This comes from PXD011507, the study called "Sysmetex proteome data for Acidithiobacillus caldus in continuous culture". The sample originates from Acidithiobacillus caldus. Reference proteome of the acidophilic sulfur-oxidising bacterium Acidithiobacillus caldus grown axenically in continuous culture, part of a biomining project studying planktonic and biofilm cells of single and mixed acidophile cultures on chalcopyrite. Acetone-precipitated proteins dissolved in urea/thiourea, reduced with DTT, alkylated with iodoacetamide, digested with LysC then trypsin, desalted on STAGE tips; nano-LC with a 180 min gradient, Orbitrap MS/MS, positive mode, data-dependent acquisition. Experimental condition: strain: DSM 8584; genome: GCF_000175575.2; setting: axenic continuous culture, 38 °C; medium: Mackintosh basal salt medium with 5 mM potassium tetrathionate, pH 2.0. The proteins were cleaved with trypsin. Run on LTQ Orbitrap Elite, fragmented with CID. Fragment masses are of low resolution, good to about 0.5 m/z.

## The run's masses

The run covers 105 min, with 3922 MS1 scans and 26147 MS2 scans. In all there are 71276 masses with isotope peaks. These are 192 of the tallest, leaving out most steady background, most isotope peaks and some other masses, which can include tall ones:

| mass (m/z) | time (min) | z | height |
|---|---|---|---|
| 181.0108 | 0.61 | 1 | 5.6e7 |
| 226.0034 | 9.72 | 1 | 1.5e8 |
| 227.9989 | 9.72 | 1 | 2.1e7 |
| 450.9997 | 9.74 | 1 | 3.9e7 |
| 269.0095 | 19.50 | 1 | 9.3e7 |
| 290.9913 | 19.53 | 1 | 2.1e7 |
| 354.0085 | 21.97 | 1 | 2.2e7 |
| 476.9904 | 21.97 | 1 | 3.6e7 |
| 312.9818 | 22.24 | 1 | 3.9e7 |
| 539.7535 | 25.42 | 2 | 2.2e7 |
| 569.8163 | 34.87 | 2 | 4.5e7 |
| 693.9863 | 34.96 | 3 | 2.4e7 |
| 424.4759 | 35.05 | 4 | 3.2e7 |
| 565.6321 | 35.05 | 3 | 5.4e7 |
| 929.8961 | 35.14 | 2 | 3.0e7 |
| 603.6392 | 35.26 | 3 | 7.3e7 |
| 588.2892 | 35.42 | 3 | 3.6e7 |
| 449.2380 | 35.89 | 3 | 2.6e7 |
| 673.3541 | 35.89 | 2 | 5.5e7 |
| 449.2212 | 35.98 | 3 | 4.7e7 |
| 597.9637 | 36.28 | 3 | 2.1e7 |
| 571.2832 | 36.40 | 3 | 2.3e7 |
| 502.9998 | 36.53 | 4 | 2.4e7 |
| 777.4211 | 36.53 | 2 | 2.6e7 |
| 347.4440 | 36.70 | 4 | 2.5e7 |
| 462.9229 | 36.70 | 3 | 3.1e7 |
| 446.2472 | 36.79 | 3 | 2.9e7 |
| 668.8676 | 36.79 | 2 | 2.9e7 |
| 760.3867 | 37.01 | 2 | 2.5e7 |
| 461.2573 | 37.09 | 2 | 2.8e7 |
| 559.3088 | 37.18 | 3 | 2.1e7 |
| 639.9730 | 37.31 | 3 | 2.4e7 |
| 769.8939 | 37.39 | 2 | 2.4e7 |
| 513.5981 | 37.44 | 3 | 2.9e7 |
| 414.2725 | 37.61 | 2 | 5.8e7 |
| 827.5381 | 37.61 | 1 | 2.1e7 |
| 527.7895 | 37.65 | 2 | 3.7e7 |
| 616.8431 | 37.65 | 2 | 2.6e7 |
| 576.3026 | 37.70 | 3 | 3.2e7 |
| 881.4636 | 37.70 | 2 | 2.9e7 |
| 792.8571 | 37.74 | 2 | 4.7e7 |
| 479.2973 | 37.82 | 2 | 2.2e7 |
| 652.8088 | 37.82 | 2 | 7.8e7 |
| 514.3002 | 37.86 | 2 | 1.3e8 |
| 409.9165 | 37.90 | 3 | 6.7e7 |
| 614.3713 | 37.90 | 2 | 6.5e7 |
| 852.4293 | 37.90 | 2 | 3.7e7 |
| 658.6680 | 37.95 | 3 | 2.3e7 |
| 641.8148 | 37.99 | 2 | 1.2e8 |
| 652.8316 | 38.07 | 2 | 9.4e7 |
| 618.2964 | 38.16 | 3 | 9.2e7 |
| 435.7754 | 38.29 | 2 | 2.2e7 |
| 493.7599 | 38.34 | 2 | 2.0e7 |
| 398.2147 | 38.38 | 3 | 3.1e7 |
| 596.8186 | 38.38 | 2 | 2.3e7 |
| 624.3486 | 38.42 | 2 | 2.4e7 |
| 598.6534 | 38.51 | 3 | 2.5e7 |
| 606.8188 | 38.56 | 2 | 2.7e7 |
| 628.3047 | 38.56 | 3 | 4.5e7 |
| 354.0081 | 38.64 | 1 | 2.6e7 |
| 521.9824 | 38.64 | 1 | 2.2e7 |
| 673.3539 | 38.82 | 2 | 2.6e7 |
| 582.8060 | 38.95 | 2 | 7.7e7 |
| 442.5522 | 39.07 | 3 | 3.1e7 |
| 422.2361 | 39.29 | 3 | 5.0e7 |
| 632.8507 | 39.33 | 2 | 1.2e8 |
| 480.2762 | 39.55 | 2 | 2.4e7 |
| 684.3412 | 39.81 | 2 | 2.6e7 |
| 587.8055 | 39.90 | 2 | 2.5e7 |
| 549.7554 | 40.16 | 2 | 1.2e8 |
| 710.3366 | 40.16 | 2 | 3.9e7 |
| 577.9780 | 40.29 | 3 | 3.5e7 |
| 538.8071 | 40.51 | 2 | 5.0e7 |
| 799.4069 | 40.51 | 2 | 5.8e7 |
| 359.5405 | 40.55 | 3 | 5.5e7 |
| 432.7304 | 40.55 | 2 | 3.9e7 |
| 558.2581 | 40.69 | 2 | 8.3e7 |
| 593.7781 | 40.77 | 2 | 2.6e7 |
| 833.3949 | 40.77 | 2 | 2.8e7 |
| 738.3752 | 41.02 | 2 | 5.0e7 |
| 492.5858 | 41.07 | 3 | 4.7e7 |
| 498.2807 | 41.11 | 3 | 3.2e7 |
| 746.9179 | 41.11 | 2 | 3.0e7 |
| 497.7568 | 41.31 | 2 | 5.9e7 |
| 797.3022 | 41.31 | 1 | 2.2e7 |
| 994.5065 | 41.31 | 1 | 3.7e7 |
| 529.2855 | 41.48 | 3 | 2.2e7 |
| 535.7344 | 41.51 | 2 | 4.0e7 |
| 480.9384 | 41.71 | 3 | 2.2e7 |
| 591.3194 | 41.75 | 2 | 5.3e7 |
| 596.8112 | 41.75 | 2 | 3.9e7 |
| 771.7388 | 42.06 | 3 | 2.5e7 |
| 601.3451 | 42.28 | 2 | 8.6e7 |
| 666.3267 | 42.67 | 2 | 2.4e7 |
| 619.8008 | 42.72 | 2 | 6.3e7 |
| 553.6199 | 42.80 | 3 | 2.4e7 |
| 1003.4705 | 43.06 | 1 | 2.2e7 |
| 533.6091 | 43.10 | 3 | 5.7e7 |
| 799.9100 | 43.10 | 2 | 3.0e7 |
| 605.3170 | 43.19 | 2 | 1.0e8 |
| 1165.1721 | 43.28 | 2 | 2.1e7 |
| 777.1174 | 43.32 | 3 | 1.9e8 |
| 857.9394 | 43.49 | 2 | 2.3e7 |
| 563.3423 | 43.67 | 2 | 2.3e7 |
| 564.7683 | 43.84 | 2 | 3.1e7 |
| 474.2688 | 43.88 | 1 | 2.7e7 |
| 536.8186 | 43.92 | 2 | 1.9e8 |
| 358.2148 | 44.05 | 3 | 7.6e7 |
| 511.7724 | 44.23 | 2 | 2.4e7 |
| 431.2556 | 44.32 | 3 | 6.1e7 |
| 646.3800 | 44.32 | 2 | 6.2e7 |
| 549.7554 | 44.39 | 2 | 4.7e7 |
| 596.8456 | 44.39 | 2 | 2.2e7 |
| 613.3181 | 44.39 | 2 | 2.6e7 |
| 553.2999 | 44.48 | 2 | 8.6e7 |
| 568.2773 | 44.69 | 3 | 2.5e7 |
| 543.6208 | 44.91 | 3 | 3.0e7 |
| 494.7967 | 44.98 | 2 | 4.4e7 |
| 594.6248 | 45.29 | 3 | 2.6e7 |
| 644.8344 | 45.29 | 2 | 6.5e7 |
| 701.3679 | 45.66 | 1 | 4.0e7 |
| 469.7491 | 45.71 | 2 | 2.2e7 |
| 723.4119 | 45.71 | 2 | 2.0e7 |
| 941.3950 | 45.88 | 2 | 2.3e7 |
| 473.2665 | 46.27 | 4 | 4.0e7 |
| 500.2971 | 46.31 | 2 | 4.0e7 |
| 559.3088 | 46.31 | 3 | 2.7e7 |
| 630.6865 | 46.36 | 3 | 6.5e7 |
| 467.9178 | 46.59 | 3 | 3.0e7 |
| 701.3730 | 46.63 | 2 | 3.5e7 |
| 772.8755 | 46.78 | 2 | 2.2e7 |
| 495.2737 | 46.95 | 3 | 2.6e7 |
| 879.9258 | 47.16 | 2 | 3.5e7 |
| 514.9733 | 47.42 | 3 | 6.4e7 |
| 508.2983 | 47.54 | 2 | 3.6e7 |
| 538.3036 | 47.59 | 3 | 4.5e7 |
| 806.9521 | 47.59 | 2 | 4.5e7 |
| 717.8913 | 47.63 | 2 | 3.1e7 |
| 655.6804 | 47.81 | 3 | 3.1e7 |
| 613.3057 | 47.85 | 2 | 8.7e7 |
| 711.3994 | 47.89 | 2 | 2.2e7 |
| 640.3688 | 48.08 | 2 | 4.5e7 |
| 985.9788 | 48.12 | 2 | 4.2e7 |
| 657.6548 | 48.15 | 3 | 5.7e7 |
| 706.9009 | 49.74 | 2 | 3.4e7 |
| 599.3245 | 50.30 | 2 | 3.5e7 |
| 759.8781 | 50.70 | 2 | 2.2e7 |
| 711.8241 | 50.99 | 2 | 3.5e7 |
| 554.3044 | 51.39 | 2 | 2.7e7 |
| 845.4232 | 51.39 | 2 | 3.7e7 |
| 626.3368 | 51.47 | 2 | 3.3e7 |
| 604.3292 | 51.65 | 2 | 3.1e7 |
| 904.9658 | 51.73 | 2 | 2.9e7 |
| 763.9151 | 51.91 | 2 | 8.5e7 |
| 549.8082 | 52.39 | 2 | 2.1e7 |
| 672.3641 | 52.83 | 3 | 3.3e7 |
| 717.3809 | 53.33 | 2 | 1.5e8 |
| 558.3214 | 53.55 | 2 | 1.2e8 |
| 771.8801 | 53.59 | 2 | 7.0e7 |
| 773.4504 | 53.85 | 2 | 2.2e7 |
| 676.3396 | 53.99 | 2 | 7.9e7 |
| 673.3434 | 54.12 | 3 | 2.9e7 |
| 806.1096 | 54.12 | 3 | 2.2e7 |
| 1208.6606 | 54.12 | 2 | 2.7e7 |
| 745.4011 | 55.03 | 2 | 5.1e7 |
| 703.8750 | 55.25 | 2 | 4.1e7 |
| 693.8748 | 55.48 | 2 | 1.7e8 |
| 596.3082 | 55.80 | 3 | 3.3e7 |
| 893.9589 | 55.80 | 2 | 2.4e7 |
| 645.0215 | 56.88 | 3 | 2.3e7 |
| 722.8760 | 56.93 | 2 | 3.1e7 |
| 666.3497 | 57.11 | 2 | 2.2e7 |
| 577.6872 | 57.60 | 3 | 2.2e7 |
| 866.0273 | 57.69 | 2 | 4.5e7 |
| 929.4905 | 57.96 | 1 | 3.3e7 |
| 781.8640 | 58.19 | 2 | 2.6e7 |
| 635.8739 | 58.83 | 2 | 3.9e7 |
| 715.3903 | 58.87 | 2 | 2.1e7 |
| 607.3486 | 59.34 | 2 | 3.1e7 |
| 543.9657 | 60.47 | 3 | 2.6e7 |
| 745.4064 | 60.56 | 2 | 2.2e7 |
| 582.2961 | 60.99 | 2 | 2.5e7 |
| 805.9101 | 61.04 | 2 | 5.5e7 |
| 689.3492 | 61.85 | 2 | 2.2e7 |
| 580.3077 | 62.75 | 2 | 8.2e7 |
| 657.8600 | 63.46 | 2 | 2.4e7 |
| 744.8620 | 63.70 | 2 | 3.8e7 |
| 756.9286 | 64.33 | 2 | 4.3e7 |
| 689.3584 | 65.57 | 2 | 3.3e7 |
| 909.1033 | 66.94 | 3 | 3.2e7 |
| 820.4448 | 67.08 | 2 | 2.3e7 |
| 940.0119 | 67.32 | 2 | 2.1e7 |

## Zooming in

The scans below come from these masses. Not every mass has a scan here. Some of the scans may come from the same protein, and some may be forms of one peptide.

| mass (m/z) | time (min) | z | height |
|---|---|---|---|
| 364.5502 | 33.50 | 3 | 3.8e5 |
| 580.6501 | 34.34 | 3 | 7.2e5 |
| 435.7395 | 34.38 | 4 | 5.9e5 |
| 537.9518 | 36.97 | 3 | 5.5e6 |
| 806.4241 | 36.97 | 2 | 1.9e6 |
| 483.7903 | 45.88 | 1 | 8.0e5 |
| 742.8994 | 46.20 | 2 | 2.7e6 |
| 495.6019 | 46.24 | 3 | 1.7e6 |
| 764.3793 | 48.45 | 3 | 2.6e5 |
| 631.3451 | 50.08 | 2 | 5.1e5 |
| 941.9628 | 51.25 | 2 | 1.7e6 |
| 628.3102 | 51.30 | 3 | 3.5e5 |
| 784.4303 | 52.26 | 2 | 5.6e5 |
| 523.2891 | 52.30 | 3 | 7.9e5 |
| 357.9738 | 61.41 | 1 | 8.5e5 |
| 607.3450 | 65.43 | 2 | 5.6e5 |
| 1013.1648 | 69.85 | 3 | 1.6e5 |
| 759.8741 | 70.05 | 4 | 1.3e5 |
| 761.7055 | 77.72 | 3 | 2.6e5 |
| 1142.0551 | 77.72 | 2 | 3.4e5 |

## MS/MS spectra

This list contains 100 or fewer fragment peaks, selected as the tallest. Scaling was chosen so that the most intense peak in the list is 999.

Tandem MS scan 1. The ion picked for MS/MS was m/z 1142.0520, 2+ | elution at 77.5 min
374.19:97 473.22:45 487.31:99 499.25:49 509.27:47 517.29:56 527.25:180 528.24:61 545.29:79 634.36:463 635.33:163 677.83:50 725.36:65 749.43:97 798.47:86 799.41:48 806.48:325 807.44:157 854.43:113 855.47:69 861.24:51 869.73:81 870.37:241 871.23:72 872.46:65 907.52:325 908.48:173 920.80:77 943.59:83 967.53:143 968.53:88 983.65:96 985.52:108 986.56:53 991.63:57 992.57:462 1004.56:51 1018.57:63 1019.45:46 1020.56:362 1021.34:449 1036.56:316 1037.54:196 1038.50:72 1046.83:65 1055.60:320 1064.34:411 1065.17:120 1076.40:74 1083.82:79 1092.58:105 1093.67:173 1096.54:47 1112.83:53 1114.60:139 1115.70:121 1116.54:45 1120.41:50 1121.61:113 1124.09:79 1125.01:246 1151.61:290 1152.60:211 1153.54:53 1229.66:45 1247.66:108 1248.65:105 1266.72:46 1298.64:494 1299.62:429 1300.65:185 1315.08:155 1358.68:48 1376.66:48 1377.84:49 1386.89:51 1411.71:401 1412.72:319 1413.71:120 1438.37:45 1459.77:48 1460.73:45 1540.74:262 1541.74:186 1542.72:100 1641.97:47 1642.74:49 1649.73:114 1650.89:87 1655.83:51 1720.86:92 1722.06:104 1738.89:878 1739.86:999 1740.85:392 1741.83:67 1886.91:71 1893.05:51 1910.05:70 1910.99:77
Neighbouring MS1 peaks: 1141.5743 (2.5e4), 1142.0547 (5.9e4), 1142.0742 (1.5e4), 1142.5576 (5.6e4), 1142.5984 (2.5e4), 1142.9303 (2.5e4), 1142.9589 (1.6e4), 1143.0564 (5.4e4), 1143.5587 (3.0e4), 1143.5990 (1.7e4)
Fragment ions: 374.19: y3, 487.31: y4, 517.29: a6, 527.25: b6-H2O, 528.24: b6-H2O iso1, 545.29: b6, 634.36: y5, 635.33: y5 iso1, 725.36: b8-H2O, 749.43: y6, 806.48: y7, 807.44: y7 iso1, 854.43: b9-H2O, 872.46: b9, 907.52: y8, 908.48: y8 iso1, 943.59: y16++, 967.53: b10-H2O, 968.53: b10-H2O iso1, 985.52: b10, 986.56: b10 iso1, 1018.57: y9-H2O, 1020.56: y18++, 1036.56: y9, 1037.54: y9 iso1, 1064.34: y19++, 1092.58: y20++, 1114.60: b11-H2O, 1115.70: b11-H2O iso1, 1151.61: y10, 1152.60: y10 iso1, 1229.66: b12-H2O, 1247.66: b12, 1248.65: b12 iso1, 1298.64: y11, 1299.62: y11 iso1, 1358.68: b13-H2O, 1376.66: b13, 1377.84: b13 iso1, 1411.71: y12, 1412.72: y12 iso1, 1459.77: b14-H2O, 1540.74: y13, 1541.74: y13 iso1, 1641.97: y14, 1649.73: b16, 1650.89: b16 iso1, 1720.86: y15-H2O, 1722.06: y15-H2O iso1, 1738.89: y15, 1739.86: y15 iso1, 1910.05: b18, 1910.99: b18 iso1
Possible identities:
1. VGSGPFPTELFDETGDFLAQR	confident, 99%
Source protein: Adenylosuccinate synthetase (purA, A0A1E7YJI7)

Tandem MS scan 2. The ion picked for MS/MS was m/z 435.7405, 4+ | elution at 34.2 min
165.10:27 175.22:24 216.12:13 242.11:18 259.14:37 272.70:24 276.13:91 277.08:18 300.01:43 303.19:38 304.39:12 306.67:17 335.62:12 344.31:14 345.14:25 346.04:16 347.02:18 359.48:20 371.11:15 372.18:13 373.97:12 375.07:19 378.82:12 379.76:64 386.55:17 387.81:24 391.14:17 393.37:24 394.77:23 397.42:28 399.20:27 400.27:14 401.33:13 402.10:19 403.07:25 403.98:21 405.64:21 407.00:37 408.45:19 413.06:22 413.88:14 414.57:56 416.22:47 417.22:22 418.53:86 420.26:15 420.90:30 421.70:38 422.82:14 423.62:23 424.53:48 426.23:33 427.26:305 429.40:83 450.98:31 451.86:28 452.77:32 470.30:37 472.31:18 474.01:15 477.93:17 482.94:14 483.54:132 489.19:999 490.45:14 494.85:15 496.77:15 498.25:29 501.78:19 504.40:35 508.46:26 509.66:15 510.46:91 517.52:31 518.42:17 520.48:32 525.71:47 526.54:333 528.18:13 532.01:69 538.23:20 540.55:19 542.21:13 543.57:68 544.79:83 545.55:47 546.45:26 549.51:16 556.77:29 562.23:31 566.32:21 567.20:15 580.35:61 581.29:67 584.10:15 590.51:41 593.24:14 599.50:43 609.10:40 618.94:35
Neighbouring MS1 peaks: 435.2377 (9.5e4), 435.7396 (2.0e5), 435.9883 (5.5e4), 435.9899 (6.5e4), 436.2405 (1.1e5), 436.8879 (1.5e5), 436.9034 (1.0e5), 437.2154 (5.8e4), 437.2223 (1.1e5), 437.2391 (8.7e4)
Fragment ions: 276.13: b2, 303.19: y2, 429.40: y8++, 489.19: y15+++, 526.54: y10++
Possible identities:
1. FQGGNNAGHTLVIGARK	confident, 99%
Source protein: Adenylosuccinate synthetase (purA, A0A1E7YJI7)

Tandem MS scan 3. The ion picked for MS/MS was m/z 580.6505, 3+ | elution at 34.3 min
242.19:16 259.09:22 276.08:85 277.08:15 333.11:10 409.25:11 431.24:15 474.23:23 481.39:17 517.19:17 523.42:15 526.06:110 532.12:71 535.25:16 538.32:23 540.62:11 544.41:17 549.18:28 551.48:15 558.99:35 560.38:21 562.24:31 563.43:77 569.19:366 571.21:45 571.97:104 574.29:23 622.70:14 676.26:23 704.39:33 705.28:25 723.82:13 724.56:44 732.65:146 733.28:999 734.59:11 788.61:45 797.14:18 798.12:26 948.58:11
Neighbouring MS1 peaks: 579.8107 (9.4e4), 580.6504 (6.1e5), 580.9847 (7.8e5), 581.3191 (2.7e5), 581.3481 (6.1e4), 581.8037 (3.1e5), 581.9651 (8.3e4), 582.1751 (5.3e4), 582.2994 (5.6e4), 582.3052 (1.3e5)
Fragment ions: 259.09: b2-NH3, 276.08: b2, 549.18: b11++, 562.24: y11++, 676.26: y13++, 704.39: y14++, 733.28: y15++
Possible identities:
1. FQGGNNAGHTLVIGARK	confident, 99%
Source protein: Adenylosuccinate synthetase (purA, A0A1E7YJI7)

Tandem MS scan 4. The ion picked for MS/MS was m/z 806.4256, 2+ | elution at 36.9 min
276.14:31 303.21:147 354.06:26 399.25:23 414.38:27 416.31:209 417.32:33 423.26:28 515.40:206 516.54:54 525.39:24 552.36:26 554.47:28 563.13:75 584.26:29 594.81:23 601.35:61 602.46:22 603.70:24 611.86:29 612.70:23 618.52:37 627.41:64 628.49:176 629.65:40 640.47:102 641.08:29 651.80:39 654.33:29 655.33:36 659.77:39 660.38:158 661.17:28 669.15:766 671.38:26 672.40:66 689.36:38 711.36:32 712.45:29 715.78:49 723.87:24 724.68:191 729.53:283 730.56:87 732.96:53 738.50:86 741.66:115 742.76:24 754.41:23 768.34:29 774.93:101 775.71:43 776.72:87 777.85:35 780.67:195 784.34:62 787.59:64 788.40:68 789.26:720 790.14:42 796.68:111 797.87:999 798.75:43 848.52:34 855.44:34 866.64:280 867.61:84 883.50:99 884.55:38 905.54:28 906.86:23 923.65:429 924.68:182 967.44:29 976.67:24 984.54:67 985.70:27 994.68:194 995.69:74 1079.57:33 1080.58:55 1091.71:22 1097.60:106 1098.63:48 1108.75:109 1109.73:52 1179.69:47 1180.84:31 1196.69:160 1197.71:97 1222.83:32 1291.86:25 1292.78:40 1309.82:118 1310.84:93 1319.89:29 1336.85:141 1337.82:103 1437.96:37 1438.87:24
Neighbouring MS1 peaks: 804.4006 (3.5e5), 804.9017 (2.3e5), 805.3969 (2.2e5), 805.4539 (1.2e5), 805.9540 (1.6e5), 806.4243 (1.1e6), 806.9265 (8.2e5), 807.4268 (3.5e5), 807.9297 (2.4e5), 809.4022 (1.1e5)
Compared with scan 3, the neutral mass is about 128.09 Da lighter. Recurring here: that scan's b2. Shifted by that mass, divided by the ion's charge: that scan's y14++ to 640.47 (y13++ here), y15++ to 669.15 (y14++ here).
Fragment ions: 276.14: b2, 303.21: y3, 416.31: y4, 417.32: y4 iso1, 515.40: y5, 516.54: y5 iso1, 601.35: b6-NH3, 602.46: b6-NH3 iso1, 628.49: y6, 629.65: y6 iso1, 640.47: y13++, 669.15: y14++, 671.38: b7-H2O, 672.40: b7-NH3, 689.36: b7, 729.53: y7, 730.56: y7 iso1, 732.96: y15++, 797.87: precursor-H2O++, 848.52: y8-H2O, 855.44: a9, 866.64: y8, 867.61: y8 iso1, 883.50: b9, 884.55: b9 iso1, 905.54: y9-H2O, 923.65: y9, 924.68: y9 iso1, 967.44: b10-NH3, 976.67: y10-H2O, 984.54: b10, 985.70: b10 iso1, 994.68: y10, 995.69: y10 iso1, 1079.57: b11-H2O, 1080.58: b11-NH3, 1091.71: y11-NH3, 1097.60: b11, 1098.63: b11 iso1, 1108.75: y11, 1109.73: y11 iso1, 1179.69: b12-NH3, 1180.84: b12-NH3 iso1, 1196.69: b12, 1197.71: b12 iso1, 1222.83: y12, 1292.78: b13-NH3, 1309.82: b13, 1310.84: b13 iso1, 1336.85: y14, 1337.82: y14 iso1, 1437.96: b15, 1438.87: b15 iso1
Possible identities:
1. FQGGNNAGHTLVIGAR	confident, 99%
Source protein: Adenylosuccinate synthetase (purA, A0A1E7YJI7)

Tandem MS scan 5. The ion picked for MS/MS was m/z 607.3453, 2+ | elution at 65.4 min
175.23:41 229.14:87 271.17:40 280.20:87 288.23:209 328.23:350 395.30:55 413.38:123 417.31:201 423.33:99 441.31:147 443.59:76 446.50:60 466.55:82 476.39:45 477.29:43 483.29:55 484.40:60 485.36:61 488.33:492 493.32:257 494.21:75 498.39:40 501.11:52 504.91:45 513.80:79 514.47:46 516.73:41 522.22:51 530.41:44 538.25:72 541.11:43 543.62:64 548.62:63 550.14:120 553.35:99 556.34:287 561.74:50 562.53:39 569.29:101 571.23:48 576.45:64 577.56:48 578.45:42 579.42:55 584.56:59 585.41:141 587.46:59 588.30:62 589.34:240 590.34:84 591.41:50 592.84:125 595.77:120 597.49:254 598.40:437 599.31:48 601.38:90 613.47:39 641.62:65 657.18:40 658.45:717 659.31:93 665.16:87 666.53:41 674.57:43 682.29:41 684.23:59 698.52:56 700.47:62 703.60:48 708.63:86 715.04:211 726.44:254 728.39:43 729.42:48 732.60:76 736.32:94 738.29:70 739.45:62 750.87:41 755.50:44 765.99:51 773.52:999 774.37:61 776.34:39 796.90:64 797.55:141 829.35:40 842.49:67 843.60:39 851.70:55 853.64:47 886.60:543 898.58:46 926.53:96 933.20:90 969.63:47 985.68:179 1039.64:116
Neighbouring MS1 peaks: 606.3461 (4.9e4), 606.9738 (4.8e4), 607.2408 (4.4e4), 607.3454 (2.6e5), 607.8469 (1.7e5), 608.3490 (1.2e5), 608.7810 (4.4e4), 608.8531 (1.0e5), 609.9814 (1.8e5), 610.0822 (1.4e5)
Fragment ions: 175.23: y1, 229.14: b2, 288.23: y2, 328.23: b3, 413.38: a4, 417.31: y3, 423.33: b4-H2O, 441.31: b4, 488.33: y4, 493.32: y9++, 538.25: b5-H2O, 556.34: b5, 585.41: a6, 598.40: precursor-H2O++, 601.38: y5, 613.47: b6, 658.45: y6, 659.31: y6 iso1, 698.52: a7, 726.44: b7, 755.50: y7-H2O, 773.52: y7, 774.37: y7 iso1, 797.55: b8, 886.60: y8, 898.58: a9, 926.53: b9, 985.68: y9, 1039.64: b10
Possible identities:
1. LDVLDGLAEIR	confident, 99%
Source protein: Adenylosuccinate synthetase (purA, A0A1E7YJI7)

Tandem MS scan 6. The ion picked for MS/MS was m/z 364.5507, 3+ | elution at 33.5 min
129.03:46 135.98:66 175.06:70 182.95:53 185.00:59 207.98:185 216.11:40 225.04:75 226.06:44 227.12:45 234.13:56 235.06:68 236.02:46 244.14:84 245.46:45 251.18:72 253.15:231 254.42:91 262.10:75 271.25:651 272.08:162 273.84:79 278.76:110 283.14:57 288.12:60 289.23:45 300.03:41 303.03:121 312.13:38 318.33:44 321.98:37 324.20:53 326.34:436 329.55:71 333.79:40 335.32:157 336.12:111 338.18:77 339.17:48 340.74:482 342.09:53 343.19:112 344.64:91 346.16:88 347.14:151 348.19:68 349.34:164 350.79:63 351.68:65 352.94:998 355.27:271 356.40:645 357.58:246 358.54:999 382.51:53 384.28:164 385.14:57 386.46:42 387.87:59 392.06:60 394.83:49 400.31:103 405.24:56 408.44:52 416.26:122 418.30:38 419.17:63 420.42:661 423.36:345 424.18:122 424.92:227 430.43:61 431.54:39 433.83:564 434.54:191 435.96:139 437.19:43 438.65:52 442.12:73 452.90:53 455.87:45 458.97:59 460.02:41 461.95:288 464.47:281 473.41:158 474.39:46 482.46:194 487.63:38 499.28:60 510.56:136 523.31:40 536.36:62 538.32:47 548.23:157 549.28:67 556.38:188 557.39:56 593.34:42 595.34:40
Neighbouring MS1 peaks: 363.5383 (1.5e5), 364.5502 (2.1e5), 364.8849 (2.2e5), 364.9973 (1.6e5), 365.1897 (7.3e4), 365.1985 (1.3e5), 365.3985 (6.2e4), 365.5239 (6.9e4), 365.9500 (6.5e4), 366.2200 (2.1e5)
Fragment ions: 244.14: y2, 253.15: b2, 278.76: y5++, 326.34: y9+++, 335.32: y6++, 358.54: precursor-H2O+++, 400.31: y3, 420.42: y8++, 423.36: b4, 424.18: b4 iso1, 424.92: b8++, 464.47: b9-H2O++, 473.41: b9++, 536.36: b5, 556.38: y5, 557.39: y5 iso1, 593.34: b6
Possible identities:
1. DHGLLGVRPK	confident, 99%
Source protein: Cytochrome o ubiquinol oxidase subunit I (BAE27_09445, A0A1E7YLN5)

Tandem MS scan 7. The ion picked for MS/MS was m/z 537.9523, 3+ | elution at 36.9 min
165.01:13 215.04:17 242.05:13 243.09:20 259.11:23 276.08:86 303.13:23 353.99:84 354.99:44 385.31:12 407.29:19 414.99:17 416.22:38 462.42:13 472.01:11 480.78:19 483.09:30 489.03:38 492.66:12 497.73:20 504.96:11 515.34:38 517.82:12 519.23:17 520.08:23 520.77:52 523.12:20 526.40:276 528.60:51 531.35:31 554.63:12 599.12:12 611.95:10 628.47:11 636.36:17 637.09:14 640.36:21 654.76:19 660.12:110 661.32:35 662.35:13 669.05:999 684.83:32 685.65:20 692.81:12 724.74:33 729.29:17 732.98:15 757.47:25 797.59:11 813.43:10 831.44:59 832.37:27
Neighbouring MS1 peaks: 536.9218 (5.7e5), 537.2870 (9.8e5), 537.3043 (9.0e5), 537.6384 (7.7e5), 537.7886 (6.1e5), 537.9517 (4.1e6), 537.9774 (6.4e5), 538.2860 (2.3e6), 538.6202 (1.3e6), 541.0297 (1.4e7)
Same neutral mass as scan 4, at another charge and at about the same time. Recurring here: scan 4's b2, y3, y4, y5, y13++ and y14++.
Fragment ions: 259.11: b2-NH3, 276.08: b2, 303.13: y3, 416.22: y4, 515.34: y5, 640.36: y13++, 660.12: y14-H2O++, 669.05: y14++
Possible identities:
1. FQGGNNAGHTLVIGAR	confident, 99%
Source protein: Adenylosuccinate synthetase (purA, A0A1E7YJI7)

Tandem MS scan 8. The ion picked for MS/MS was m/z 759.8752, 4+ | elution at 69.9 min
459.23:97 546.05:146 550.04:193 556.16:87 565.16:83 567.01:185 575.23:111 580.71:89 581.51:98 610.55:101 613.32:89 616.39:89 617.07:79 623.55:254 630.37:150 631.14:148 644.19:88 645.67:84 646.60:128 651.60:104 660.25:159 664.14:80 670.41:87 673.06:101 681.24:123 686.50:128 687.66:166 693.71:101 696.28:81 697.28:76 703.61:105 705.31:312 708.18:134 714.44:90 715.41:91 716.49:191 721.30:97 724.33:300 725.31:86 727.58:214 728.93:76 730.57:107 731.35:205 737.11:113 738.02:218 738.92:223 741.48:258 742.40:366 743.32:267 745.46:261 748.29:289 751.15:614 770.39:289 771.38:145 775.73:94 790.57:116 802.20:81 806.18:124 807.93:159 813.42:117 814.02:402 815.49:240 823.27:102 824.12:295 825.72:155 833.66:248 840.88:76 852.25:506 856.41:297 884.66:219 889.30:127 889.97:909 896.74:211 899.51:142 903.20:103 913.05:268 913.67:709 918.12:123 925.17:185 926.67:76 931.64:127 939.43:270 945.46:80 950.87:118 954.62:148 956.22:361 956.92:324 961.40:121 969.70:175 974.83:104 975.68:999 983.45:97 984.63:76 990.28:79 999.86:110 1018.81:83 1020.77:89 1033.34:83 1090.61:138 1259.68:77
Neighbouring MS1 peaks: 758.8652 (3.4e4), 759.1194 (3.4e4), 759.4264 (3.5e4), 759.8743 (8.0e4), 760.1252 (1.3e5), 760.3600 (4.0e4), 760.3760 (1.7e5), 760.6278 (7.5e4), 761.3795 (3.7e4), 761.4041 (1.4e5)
Fragment ions: 459.23: y3, 751.15: b13++, 770.39: y6, 771.38: y6 iso1, 899.51: y7 or b8, 956.22: y23+++, 1259.68: b11
Possible identities:
1. LGEALDYHNFVLQQYFAQEPVDFHR	confident, 99%
Source protein: Adenylosuccinate synthetase (purA, A0A1E7YJI7)

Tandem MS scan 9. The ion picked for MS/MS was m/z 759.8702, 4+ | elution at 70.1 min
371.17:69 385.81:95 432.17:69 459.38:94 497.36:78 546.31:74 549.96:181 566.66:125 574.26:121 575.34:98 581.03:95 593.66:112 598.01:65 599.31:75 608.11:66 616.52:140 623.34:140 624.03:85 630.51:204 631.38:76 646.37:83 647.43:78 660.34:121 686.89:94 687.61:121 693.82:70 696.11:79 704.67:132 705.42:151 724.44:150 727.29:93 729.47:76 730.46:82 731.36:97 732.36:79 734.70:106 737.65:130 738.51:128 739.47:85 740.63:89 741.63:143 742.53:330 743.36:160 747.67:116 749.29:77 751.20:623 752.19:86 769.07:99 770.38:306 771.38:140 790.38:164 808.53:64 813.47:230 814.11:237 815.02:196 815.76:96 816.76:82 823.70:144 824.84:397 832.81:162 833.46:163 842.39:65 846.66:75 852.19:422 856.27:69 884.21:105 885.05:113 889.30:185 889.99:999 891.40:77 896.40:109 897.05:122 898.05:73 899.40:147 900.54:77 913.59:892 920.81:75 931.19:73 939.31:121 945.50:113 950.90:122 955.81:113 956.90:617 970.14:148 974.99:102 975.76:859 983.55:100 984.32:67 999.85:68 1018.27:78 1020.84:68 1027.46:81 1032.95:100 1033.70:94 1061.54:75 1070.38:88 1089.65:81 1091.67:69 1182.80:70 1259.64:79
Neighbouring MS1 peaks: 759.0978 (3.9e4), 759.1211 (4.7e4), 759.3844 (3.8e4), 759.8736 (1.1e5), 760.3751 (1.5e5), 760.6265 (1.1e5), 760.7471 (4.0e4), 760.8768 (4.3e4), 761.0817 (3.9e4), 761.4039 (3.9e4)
The same precursor as scan 8 and at about the same time. The peaks in common include that scan's b11, b13++, y3 and y6.
Fragment ions: 371.17: b4, 385.81: y6++, 459.38: y3, 574.26: y4, 599.31: b6, 630.51: b11++, 686.89: b12++, 751.20: b13++, 769.07: y12++, 770.38: y6, 771.38: y6 iso1, 832.81: y13++, 852.19: y20+++, 896.40: b15++, 899.40: y7 or b8, 913.59: y22+++, 939.31: y15++, 970.14: b16++, 1027.46: y8, 1182.80: b20++, 1259.64: b11
Possible identities:
1. LGEALDYHNFVLQQYFAQEPVDFHR	fairly confident, 90%
Source protein: Adenylosuccinate synthetase (purA, A0A1E7YJI7)

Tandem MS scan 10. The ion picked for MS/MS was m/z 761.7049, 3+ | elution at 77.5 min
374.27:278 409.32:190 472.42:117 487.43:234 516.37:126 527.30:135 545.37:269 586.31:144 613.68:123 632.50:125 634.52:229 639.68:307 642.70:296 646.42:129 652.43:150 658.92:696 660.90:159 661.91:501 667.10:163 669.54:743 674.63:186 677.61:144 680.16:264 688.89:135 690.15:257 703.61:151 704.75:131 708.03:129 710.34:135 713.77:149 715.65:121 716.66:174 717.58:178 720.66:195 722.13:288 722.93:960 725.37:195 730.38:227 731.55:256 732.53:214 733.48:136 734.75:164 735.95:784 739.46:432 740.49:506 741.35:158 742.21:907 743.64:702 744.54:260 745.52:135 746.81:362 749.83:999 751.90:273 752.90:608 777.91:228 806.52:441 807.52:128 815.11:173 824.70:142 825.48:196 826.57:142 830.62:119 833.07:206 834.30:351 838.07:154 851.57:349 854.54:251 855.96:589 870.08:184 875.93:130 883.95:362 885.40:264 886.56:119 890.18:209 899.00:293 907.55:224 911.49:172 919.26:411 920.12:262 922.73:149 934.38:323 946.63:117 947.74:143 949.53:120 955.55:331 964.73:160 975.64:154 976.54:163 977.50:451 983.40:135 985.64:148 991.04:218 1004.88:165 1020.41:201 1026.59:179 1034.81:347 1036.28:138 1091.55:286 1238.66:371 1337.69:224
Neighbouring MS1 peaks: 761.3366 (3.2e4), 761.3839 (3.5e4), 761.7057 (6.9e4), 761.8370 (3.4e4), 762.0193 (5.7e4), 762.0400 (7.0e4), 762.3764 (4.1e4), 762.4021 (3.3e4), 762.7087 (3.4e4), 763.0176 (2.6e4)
The same neutral mass as scan 1, in a different charge state and at about the same time. Shared peaks include that scan's b10, y4, y5, y6, y7 and y8.
Fragment ions: 487.43: y4, 634.52: y5, 642.70: b7, 739.46: b14++, 743.64: b8, 744.54: b8 iso1, 749.83: y6, 806.52: y7, 807.52: y7 iso1, 870.08: y15++, 907.55: y8, 955.55: b18++, 985.64: b10
Possible identities:
1. VGSGPFPTELFDETGDFLAQR	confident, 99%
Source protein: Adenylosuccinate synthetase (purA, A0A1E7YJI7)

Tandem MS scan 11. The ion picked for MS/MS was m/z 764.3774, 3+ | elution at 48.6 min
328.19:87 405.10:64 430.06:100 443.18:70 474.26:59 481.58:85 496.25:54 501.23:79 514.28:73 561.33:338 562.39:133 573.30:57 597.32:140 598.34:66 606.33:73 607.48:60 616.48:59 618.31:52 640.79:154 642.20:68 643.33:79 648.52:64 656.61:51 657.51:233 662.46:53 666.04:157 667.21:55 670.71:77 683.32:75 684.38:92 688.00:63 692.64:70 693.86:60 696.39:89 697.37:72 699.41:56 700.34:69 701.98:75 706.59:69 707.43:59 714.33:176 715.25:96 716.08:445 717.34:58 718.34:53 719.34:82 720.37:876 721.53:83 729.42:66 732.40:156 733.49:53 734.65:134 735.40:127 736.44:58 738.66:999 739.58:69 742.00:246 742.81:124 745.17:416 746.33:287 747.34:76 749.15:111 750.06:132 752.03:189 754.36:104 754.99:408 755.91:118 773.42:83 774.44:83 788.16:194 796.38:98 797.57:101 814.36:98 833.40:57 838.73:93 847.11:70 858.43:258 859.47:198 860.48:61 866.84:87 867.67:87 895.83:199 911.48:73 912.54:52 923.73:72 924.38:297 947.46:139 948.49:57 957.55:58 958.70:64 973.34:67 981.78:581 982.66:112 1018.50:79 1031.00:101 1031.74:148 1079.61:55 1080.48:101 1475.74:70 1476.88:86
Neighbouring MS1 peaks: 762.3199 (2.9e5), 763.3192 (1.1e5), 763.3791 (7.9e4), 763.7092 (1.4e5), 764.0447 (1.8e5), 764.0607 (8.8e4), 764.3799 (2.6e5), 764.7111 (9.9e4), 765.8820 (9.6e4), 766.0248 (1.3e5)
Fragment ions: 328.19: b3, 443.18: b4, 474.26: y9++, 496.25: y4, 597.32: y5, 598.34: y5 iso1, 640.79: y13++, 696.39: y6, 700.34: b16++, 738.66: y15++, 788.16: y16++, 796.38: b9-H2O, 797.57: b18++, 814.36: b9, 833.40: y7, 838.73: y17++, 847.11: b19++, 866.84: y18++, 895.83: y19++, 911.48: b10, 912.54: b10 iso1, 947.46: y9, 948.49: y9 iso1, 981.78: y21++, 1018.50: y10, 1031.00: y22++, 1079.61: y23++, 1475.74: y15
Possible identities:
1. MPVDGGGTVPVGGFAGGHVTAYSR picked at isotope +2	confident, 99%
Source protein: Cytochrome o ubiquinol oxidase subunit I (BAE27_09445, A0A1E7YLN5)

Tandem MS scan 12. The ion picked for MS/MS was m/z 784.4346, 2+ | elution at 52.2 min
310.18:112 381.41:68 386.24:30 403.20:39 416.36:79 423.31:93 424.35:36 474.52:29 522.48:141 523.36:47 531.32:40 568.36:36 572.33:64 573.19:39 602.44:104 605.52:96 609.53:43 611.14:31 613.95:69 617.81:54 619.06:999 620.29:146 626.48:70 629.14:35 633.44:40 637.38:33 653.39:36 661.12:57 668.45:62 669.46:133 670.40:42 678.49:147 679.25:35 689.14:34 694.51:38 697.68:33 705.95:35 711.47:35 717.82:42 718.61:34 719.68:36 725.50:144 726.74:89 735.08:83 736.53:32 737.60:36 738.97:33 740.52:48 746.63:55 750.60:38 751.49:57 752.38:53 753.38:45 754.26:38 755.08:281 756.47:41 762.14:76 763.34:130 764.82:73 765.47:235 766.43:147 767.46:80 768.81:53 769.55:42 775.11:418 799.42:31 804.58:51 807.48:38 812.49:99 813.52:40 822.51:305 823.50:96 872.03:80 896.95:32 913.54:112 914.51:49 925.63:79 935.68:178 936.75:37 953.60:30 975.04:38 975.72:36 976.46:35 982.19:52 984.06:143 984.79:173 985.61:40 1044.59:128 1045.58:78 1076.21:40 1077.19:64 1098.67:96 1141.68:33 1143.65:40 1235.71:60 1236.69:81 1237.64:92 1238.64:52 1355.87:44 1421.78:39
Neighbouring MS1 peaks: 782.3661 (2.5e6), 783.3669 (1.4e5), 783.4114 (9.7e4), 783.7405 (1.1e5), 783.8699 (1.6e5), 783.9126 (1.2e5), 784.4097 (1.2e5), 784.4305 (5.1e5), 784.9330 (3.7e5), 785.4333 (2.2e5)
Fragment ions: 416.36: y3, 531.32: y4, 602.44: y5, 633.44: b5, 669.46: y11-H2O++, 678.49: y11++, 735.08: y12++, 765.47: y6, 766.43: y6 iso1, 775.11: precursor-H2O++, 804.58: y7-H2O, 822.51: y7, 823.50: y7 iso1, 935.68: y8, 936.75: y8 iso1, 1098.67: y9, 1421.78: b12
Possible identities:
1. VLEQYLGYADRLK	confident, 99%
Source protein: Adenylosuccinate synthetase (purA, A0A1E7YJI7)

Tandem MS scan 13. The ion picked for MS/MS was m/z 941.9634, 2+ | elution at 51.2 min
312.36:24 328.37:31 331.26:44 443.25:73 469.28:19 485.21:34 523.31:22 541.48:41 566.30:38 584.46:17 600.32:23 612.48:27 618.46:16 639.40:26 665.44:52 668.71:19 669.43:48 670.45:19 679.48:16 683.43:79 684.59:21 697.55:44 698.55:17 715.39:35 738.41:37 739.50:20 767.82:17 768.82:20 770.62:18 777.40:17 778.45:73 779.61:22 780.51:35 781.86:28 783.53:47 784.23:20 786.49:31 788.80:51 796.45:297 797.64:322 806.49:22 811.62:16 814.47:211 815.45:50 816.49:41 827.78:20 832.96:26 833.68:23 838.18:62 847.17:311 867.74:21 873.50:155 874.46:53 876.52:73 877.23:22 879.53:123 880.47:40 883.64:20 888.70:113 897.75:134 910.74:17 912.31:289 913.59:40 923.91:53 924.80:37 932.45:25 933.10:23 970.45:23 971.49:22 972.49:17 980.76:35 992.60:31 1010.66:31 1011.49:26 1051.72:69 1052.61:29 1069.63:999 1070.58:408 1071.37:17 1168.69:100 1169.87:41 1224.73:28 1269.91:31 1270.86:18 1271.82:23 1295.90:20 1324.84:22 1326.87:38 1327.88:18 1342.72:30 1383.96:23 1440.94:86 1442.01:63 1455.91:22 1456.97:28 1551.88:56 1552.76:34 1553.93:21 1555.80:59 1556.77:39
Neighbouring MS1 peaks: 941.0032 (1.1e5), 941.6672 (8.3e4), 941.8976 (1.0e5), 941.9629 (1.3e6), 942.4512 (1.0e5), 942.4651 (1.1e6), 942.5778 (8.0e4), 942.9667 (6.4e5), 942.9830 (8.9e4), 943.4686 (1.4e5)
Fragment ions: 328.37: b3, 443.25: b4, 523.31: y6-H2O, 541.48: y6, 612.48: y7, 715.39: b8, 778.45: y18++, 786.49: a9, 796.45: b9-H2O, 797.64: b18++, 814.47: b9, 815.45: b9 iso1, 816.49: y9, 847.17: b19++, 873.50: y10, 874.46: y10 iso1, 876.52: y20++, 888.70: b20-H2O++, 897.75: b20++, 992.60: b11-H2O, 1010.66: b11, 1069.63: y12, 1070.58: y12 iso1, 1168.69: y13, 1169.87: y13 iso1, 1271.82: b14, 1326.87: y15, 1327.88: y15 iso1, 1342.72: b15, 1440.94: y17, 1442.01: y17 iso1, 1555.80: y18, 1556.77: y18 iso1
Possible identities:
1. MPVDGGGTVPVGGFAGGHVTA	confident, 99%
Source protein: Cytochrome o ubiquinol oxidase subunit I (BAE27_09445, A0A1E7YLN5)

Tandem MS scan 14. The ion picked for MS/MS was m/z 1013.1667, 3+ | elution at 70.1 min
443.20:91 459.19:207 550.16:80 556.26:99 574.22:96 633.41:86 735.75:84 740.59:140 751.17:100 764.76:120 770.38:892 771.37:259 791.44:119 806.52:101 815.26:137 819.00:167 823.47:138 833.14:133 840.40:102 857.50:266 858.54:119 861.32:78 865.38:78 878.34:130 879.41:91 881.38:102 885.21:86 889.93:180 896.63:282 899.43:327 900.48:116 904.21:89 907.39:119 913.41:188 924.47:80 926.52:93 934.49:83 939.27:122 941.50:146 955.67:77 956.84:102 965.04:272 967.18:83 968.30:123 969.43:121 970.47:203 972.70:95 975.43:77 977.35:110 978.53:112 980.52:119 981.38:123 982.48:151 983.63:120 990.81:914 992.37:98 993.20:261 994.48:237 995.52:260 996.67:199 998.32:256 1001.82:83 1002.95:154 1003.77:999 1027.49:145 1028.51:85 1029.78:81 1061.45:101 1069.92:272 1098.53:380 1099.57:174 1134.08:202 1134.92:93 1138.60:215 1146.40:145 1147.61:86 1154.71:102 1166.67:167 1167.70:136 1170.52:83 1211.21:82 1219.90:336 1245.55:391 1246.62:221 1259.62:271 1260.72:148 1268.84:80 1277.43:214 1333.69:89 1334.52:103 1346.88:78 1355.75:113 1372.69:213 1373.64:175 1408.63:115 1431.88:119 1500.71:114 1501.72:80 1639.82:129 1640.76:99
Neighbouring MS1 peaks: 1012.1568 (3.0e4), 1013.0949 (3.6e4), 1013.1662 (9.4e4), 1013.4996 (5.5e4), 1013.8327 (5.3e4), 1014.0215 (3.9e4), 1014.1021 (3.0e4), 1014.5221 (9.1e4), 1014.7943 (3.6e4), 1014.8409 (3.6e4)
Fragment ions: 459.19: y3, 556.26: y4-H2O, 574.22: y4, 751.17: b13++, 770.38: y6, 771.37: y6 iso1, 833.14: y13++, 881.38: b8-H2O or y7-H2O, 896.63: b15++, 899.43: y7 or b8, 970.47: b16++, 975.43: y24+++, 1027.49: y8, 1028.51: y8 iso1, 1098.53: y9, 1099.57: y9 iso1, 1134.08: b19++, 1219.90: y19++, 1245.55: y10, 1246.62: y10 iso1, 1259.62: b11, 1260.72: b11 iso1, 1333.69: y21++, 1372.69: b12, 1373.64: b12 iso1, 1408.63: y11, 1431.88: b24++, 1500.71: b13, 1501.72: b13 iso1
Possible identities:
1. LGEALDYHNFVLQQYFAQEPVDFHR picked at isotope +1	leaning, 65%
2. LGEALDYHNFVLQ[+0.9840]QYFAQEPVDFHR	doubtful, 15%
3. LGEALDYHNFVLQQ[+0.9840]YFAQEPVDFHR	doubtful, 10%
4. LGEALDYHN[+0.9840]FVLQQYFAQEPVDFHR	doubtful, 5%
Source protein: Adenylosuccinate synthetase (purA, A0A1E7YJI7)

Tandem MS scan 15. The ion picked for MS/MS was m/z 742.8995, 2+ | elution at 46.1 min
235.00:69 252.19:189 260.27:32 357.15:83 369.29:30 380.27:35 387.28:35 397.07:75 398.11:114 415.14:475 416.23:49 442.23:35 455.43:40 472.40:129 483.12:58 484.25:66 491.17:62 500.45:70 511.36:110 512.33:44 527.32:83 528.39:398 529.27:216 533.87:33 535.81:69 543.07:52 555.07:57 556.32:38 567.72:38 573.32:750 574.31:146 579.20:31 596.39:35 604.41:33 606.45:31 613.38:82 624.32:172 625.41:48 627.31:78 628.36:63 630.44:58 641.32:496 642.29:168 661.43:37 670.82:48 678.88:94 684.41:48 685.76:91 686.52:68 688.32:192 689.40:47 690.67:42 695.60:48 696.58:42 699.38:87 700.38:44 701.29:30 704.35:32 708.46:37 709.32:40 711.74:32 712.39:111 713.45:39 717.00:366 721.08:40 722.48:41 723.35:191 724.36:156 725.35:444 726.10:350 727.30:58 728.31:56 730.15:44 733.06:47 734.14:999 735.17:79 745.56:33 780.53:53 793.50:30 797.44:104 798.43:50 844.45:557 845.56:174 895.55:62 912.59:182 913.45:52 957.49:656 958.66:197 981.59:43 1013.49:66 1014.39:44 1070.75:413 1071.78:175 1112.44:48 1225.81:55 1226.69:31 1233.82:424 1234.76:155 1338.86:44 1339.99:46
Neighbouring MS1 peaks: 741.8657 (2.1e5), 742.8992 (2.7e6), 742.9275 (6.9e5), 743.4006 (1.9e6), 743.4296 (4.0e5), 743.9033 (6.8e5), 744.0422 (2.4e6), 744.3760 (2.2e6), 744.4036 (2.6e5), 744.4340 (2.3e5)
Fragment ions: 235.00: b2-NH3, 252.19: b2, 357.15: y3-H2O, 387.28: a3, 397.07: b3-H2O, 398.11: b3-NH3, 415.14: b3, 416.23: b3 iso1, 472.40: y4, 511.36: b4-NH3, 512.33: b4-NH3 iso1, 528.39: b4, 573.32: y5, 574.31: y5 iso1, 613.38: a5, 624.32: b5-NH3, 625.41: b5-NH3 iso1, 641.32: b5, 642.29: b5 iso1, 685.76: y12++, 688.32: y6, 689.40: y6 iso1, 712.39: a6, 722.48: b6-H2O, 723.35: b6-NH3, 734.14: precursor-H2O++, 780.53: b7-NH3, 797.44: b7, 798.43: b7 iso1, 844.45: y8, 845.56: y8 iso1, 895.55: b8-NH3, 912.59: b8, 913.45: b8 iso1, 957.49: y9, 958.66: y9 iso1, 1013.49: b9, 1014.39: b9 iso1, 1070.75: y10, 1071.78: y10 iso1, 1233.82: y11, 1234.76: y11 iso1
Possible identities:
1. NHYIIVGDTPLSR	confident, 99%
Source protein: Voltage-gated potassium channel (BAE30_06225, A0A1E7YXF2)

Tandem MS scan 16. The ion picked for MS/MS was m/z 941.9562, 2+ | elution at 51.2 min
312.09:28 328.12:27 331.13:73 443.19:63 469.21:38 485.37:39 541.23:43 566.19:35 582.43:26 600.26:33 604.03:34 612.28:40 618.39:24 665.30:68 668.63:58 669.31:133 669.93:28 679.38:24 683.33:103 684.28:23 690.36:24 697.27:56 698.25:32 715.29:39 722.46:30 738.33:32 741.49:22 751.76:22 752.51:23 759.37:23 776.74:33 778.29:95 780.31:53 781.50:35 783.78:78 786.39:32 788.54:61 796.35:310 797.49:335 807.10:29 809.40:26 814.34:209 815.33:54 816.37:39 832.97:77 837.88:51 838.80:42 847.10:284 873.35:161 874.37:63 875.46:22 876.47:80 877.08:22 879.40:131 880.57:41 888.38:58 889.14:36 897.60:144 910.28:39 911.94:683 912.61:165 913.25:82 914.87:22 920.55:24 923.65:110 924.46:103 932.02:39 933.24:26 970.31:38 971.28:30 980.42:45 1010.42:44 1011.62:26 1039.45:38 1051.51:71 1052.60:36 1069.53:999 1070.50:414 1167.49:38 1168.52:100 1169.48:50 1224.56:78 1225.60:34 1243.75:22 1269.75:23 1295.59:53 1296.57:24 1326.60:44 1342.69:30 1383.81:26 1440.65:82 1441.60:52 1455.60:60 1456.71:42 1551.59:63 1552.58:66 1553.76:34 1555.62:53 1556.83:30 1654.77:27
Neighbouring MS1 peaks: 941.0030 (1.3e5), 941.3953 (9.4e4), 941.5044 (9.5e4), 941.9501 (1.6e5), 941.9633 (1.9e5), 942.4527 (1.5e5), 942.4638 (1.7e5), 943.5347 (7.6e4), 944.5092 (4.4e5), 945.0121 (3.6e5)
Same precursor as scan 13 and at about the same time. Shared peaks include scan 13's y9, y10, y12, y13, y15, y17, y18 and y18++.
Fragment ions: 328.12: b3, 443.19: b4, 541.23: y6, 612.28: y7, 683.33: y16-H2O++, 697.27: b8-H2O, 715.29: b8, 759.37: y8, 778.29: y18++, 786.39: a9, 796.35: b9-H2O, 797.49: b18++, 814.34: b9, 815.33: b9 iso1, 816.37: y9, 847.10: b19++, 873.35: y10, 874.37: y10 iso1, 897.60: b20++, 1010.42: b11, 1011.62: b11 iso1, 1039.45: a12, 1051.51: y12-H2O, 1052.60: y12-H2O iso1, 1069.53: y12, 1070.50: y12 iso1, 1168.52: y13, 1169.48: y13 iso1, 1326.60: y15, 1342.69: b15, 1440.65: y17, 1441.60: y17 iso1, 1555.62: y18, 1654.77: y19
Possible identities:
1. MPVDGGGTVPVGGFAGGHVTA	fairly confident, 90%
Source protein: Cytochrome o ubiquinol oxidase subunit I (BAE27_09445, A0A1E7YLN5)

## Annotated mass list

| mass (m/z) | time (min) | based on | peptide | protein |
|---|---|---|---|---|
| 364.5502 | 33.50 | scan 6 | DHGLLGVRPK | Cytochrome o ubiquinol oxidase subunit I (A0A1E7YLN5) |
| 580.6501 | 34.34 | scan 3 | FQGGNNAGHTLVIGARK | purA |
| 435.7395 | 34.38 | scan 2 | FQGGNNAGHTLVIGARK | purA |
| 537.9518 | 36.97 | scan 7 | FQGGNNAGHTLVIGAR | purA |
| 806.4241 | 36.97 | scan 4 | FQGGNNAGHTLVIGAR | purA |
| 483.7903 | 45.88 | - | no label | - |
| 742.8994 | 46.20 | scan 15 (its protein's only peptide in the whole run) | NHYIIVGDTPLSR | Voltage-gated potassium channel (A0A1E7YXF2) (rests on one peptide) |
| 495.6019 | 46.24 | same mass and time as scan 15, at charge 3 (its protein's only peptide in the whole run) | NHYIIVGDTPLSR | Voltage-gated potassium channel (A0A1E7YXF2) (rests on one peptide) |
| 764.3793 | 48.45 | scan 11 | MPVDGGGTVPVGGFAGGHVTAYSR picked at isotope +2 | Cytochrome o ubiquinol oxidase subunit I (A0A1E7YLN5) |
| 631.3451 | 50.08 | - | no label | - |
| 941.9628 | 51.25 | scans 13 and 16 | MPVDGGGTVPVGGFAGGHVTA | Cytochrome o ubiquinol oxidase subunit I (A0A1E7YLN5) |
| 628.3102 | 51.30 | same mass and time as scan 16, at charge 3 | MPVDGGGTVPVGGFAGGHVTA | Cytochrome o ubiquinol oxidase subunit I (A0A1E7YLN5) |
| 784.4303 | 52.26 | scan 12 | VLEQYLGYADRLK | purA |
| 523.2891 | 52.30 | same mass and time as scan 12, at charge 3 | VLEQYLGYADRLK | purA |
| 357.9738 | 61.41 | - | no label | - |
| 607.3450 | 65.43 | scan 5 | LDVLDGLAEIR | purA |
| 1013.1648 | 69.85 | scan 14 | LGEALDYHNFVLQQYFAQEPVDFHR picked at isotope +1 (uncertain) | purA |
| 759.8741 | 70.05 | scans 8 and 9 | LGEALDYHNFVLQQYFAQEPVDFHR | purA |
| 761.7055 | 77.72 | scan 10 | VGSGPFPTELFDETGDFLAQR | purA |
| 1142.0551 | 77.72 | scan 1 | VGSGPFPTELFDETGDFLAQR | purA |

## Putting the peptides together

- Scans 1, 2, 3, 4, 5, 7, 8, 9, 10, 12 and 14: 6 peptides of Adenylosuccinate synthetase (purA, A0A1E7YJI7). These scans cover residues 34-50, 162-199, 274-294 and 333-343 of its 429 residues.
- Scans 6, 11, 13 and 16: 3 peptides of Cytochrome o ubiquinol oxidase subunit I (BAE27_09445, A0A1E7YLN5). These scans cover residues 589-598 and 674-697 of its 712 residues.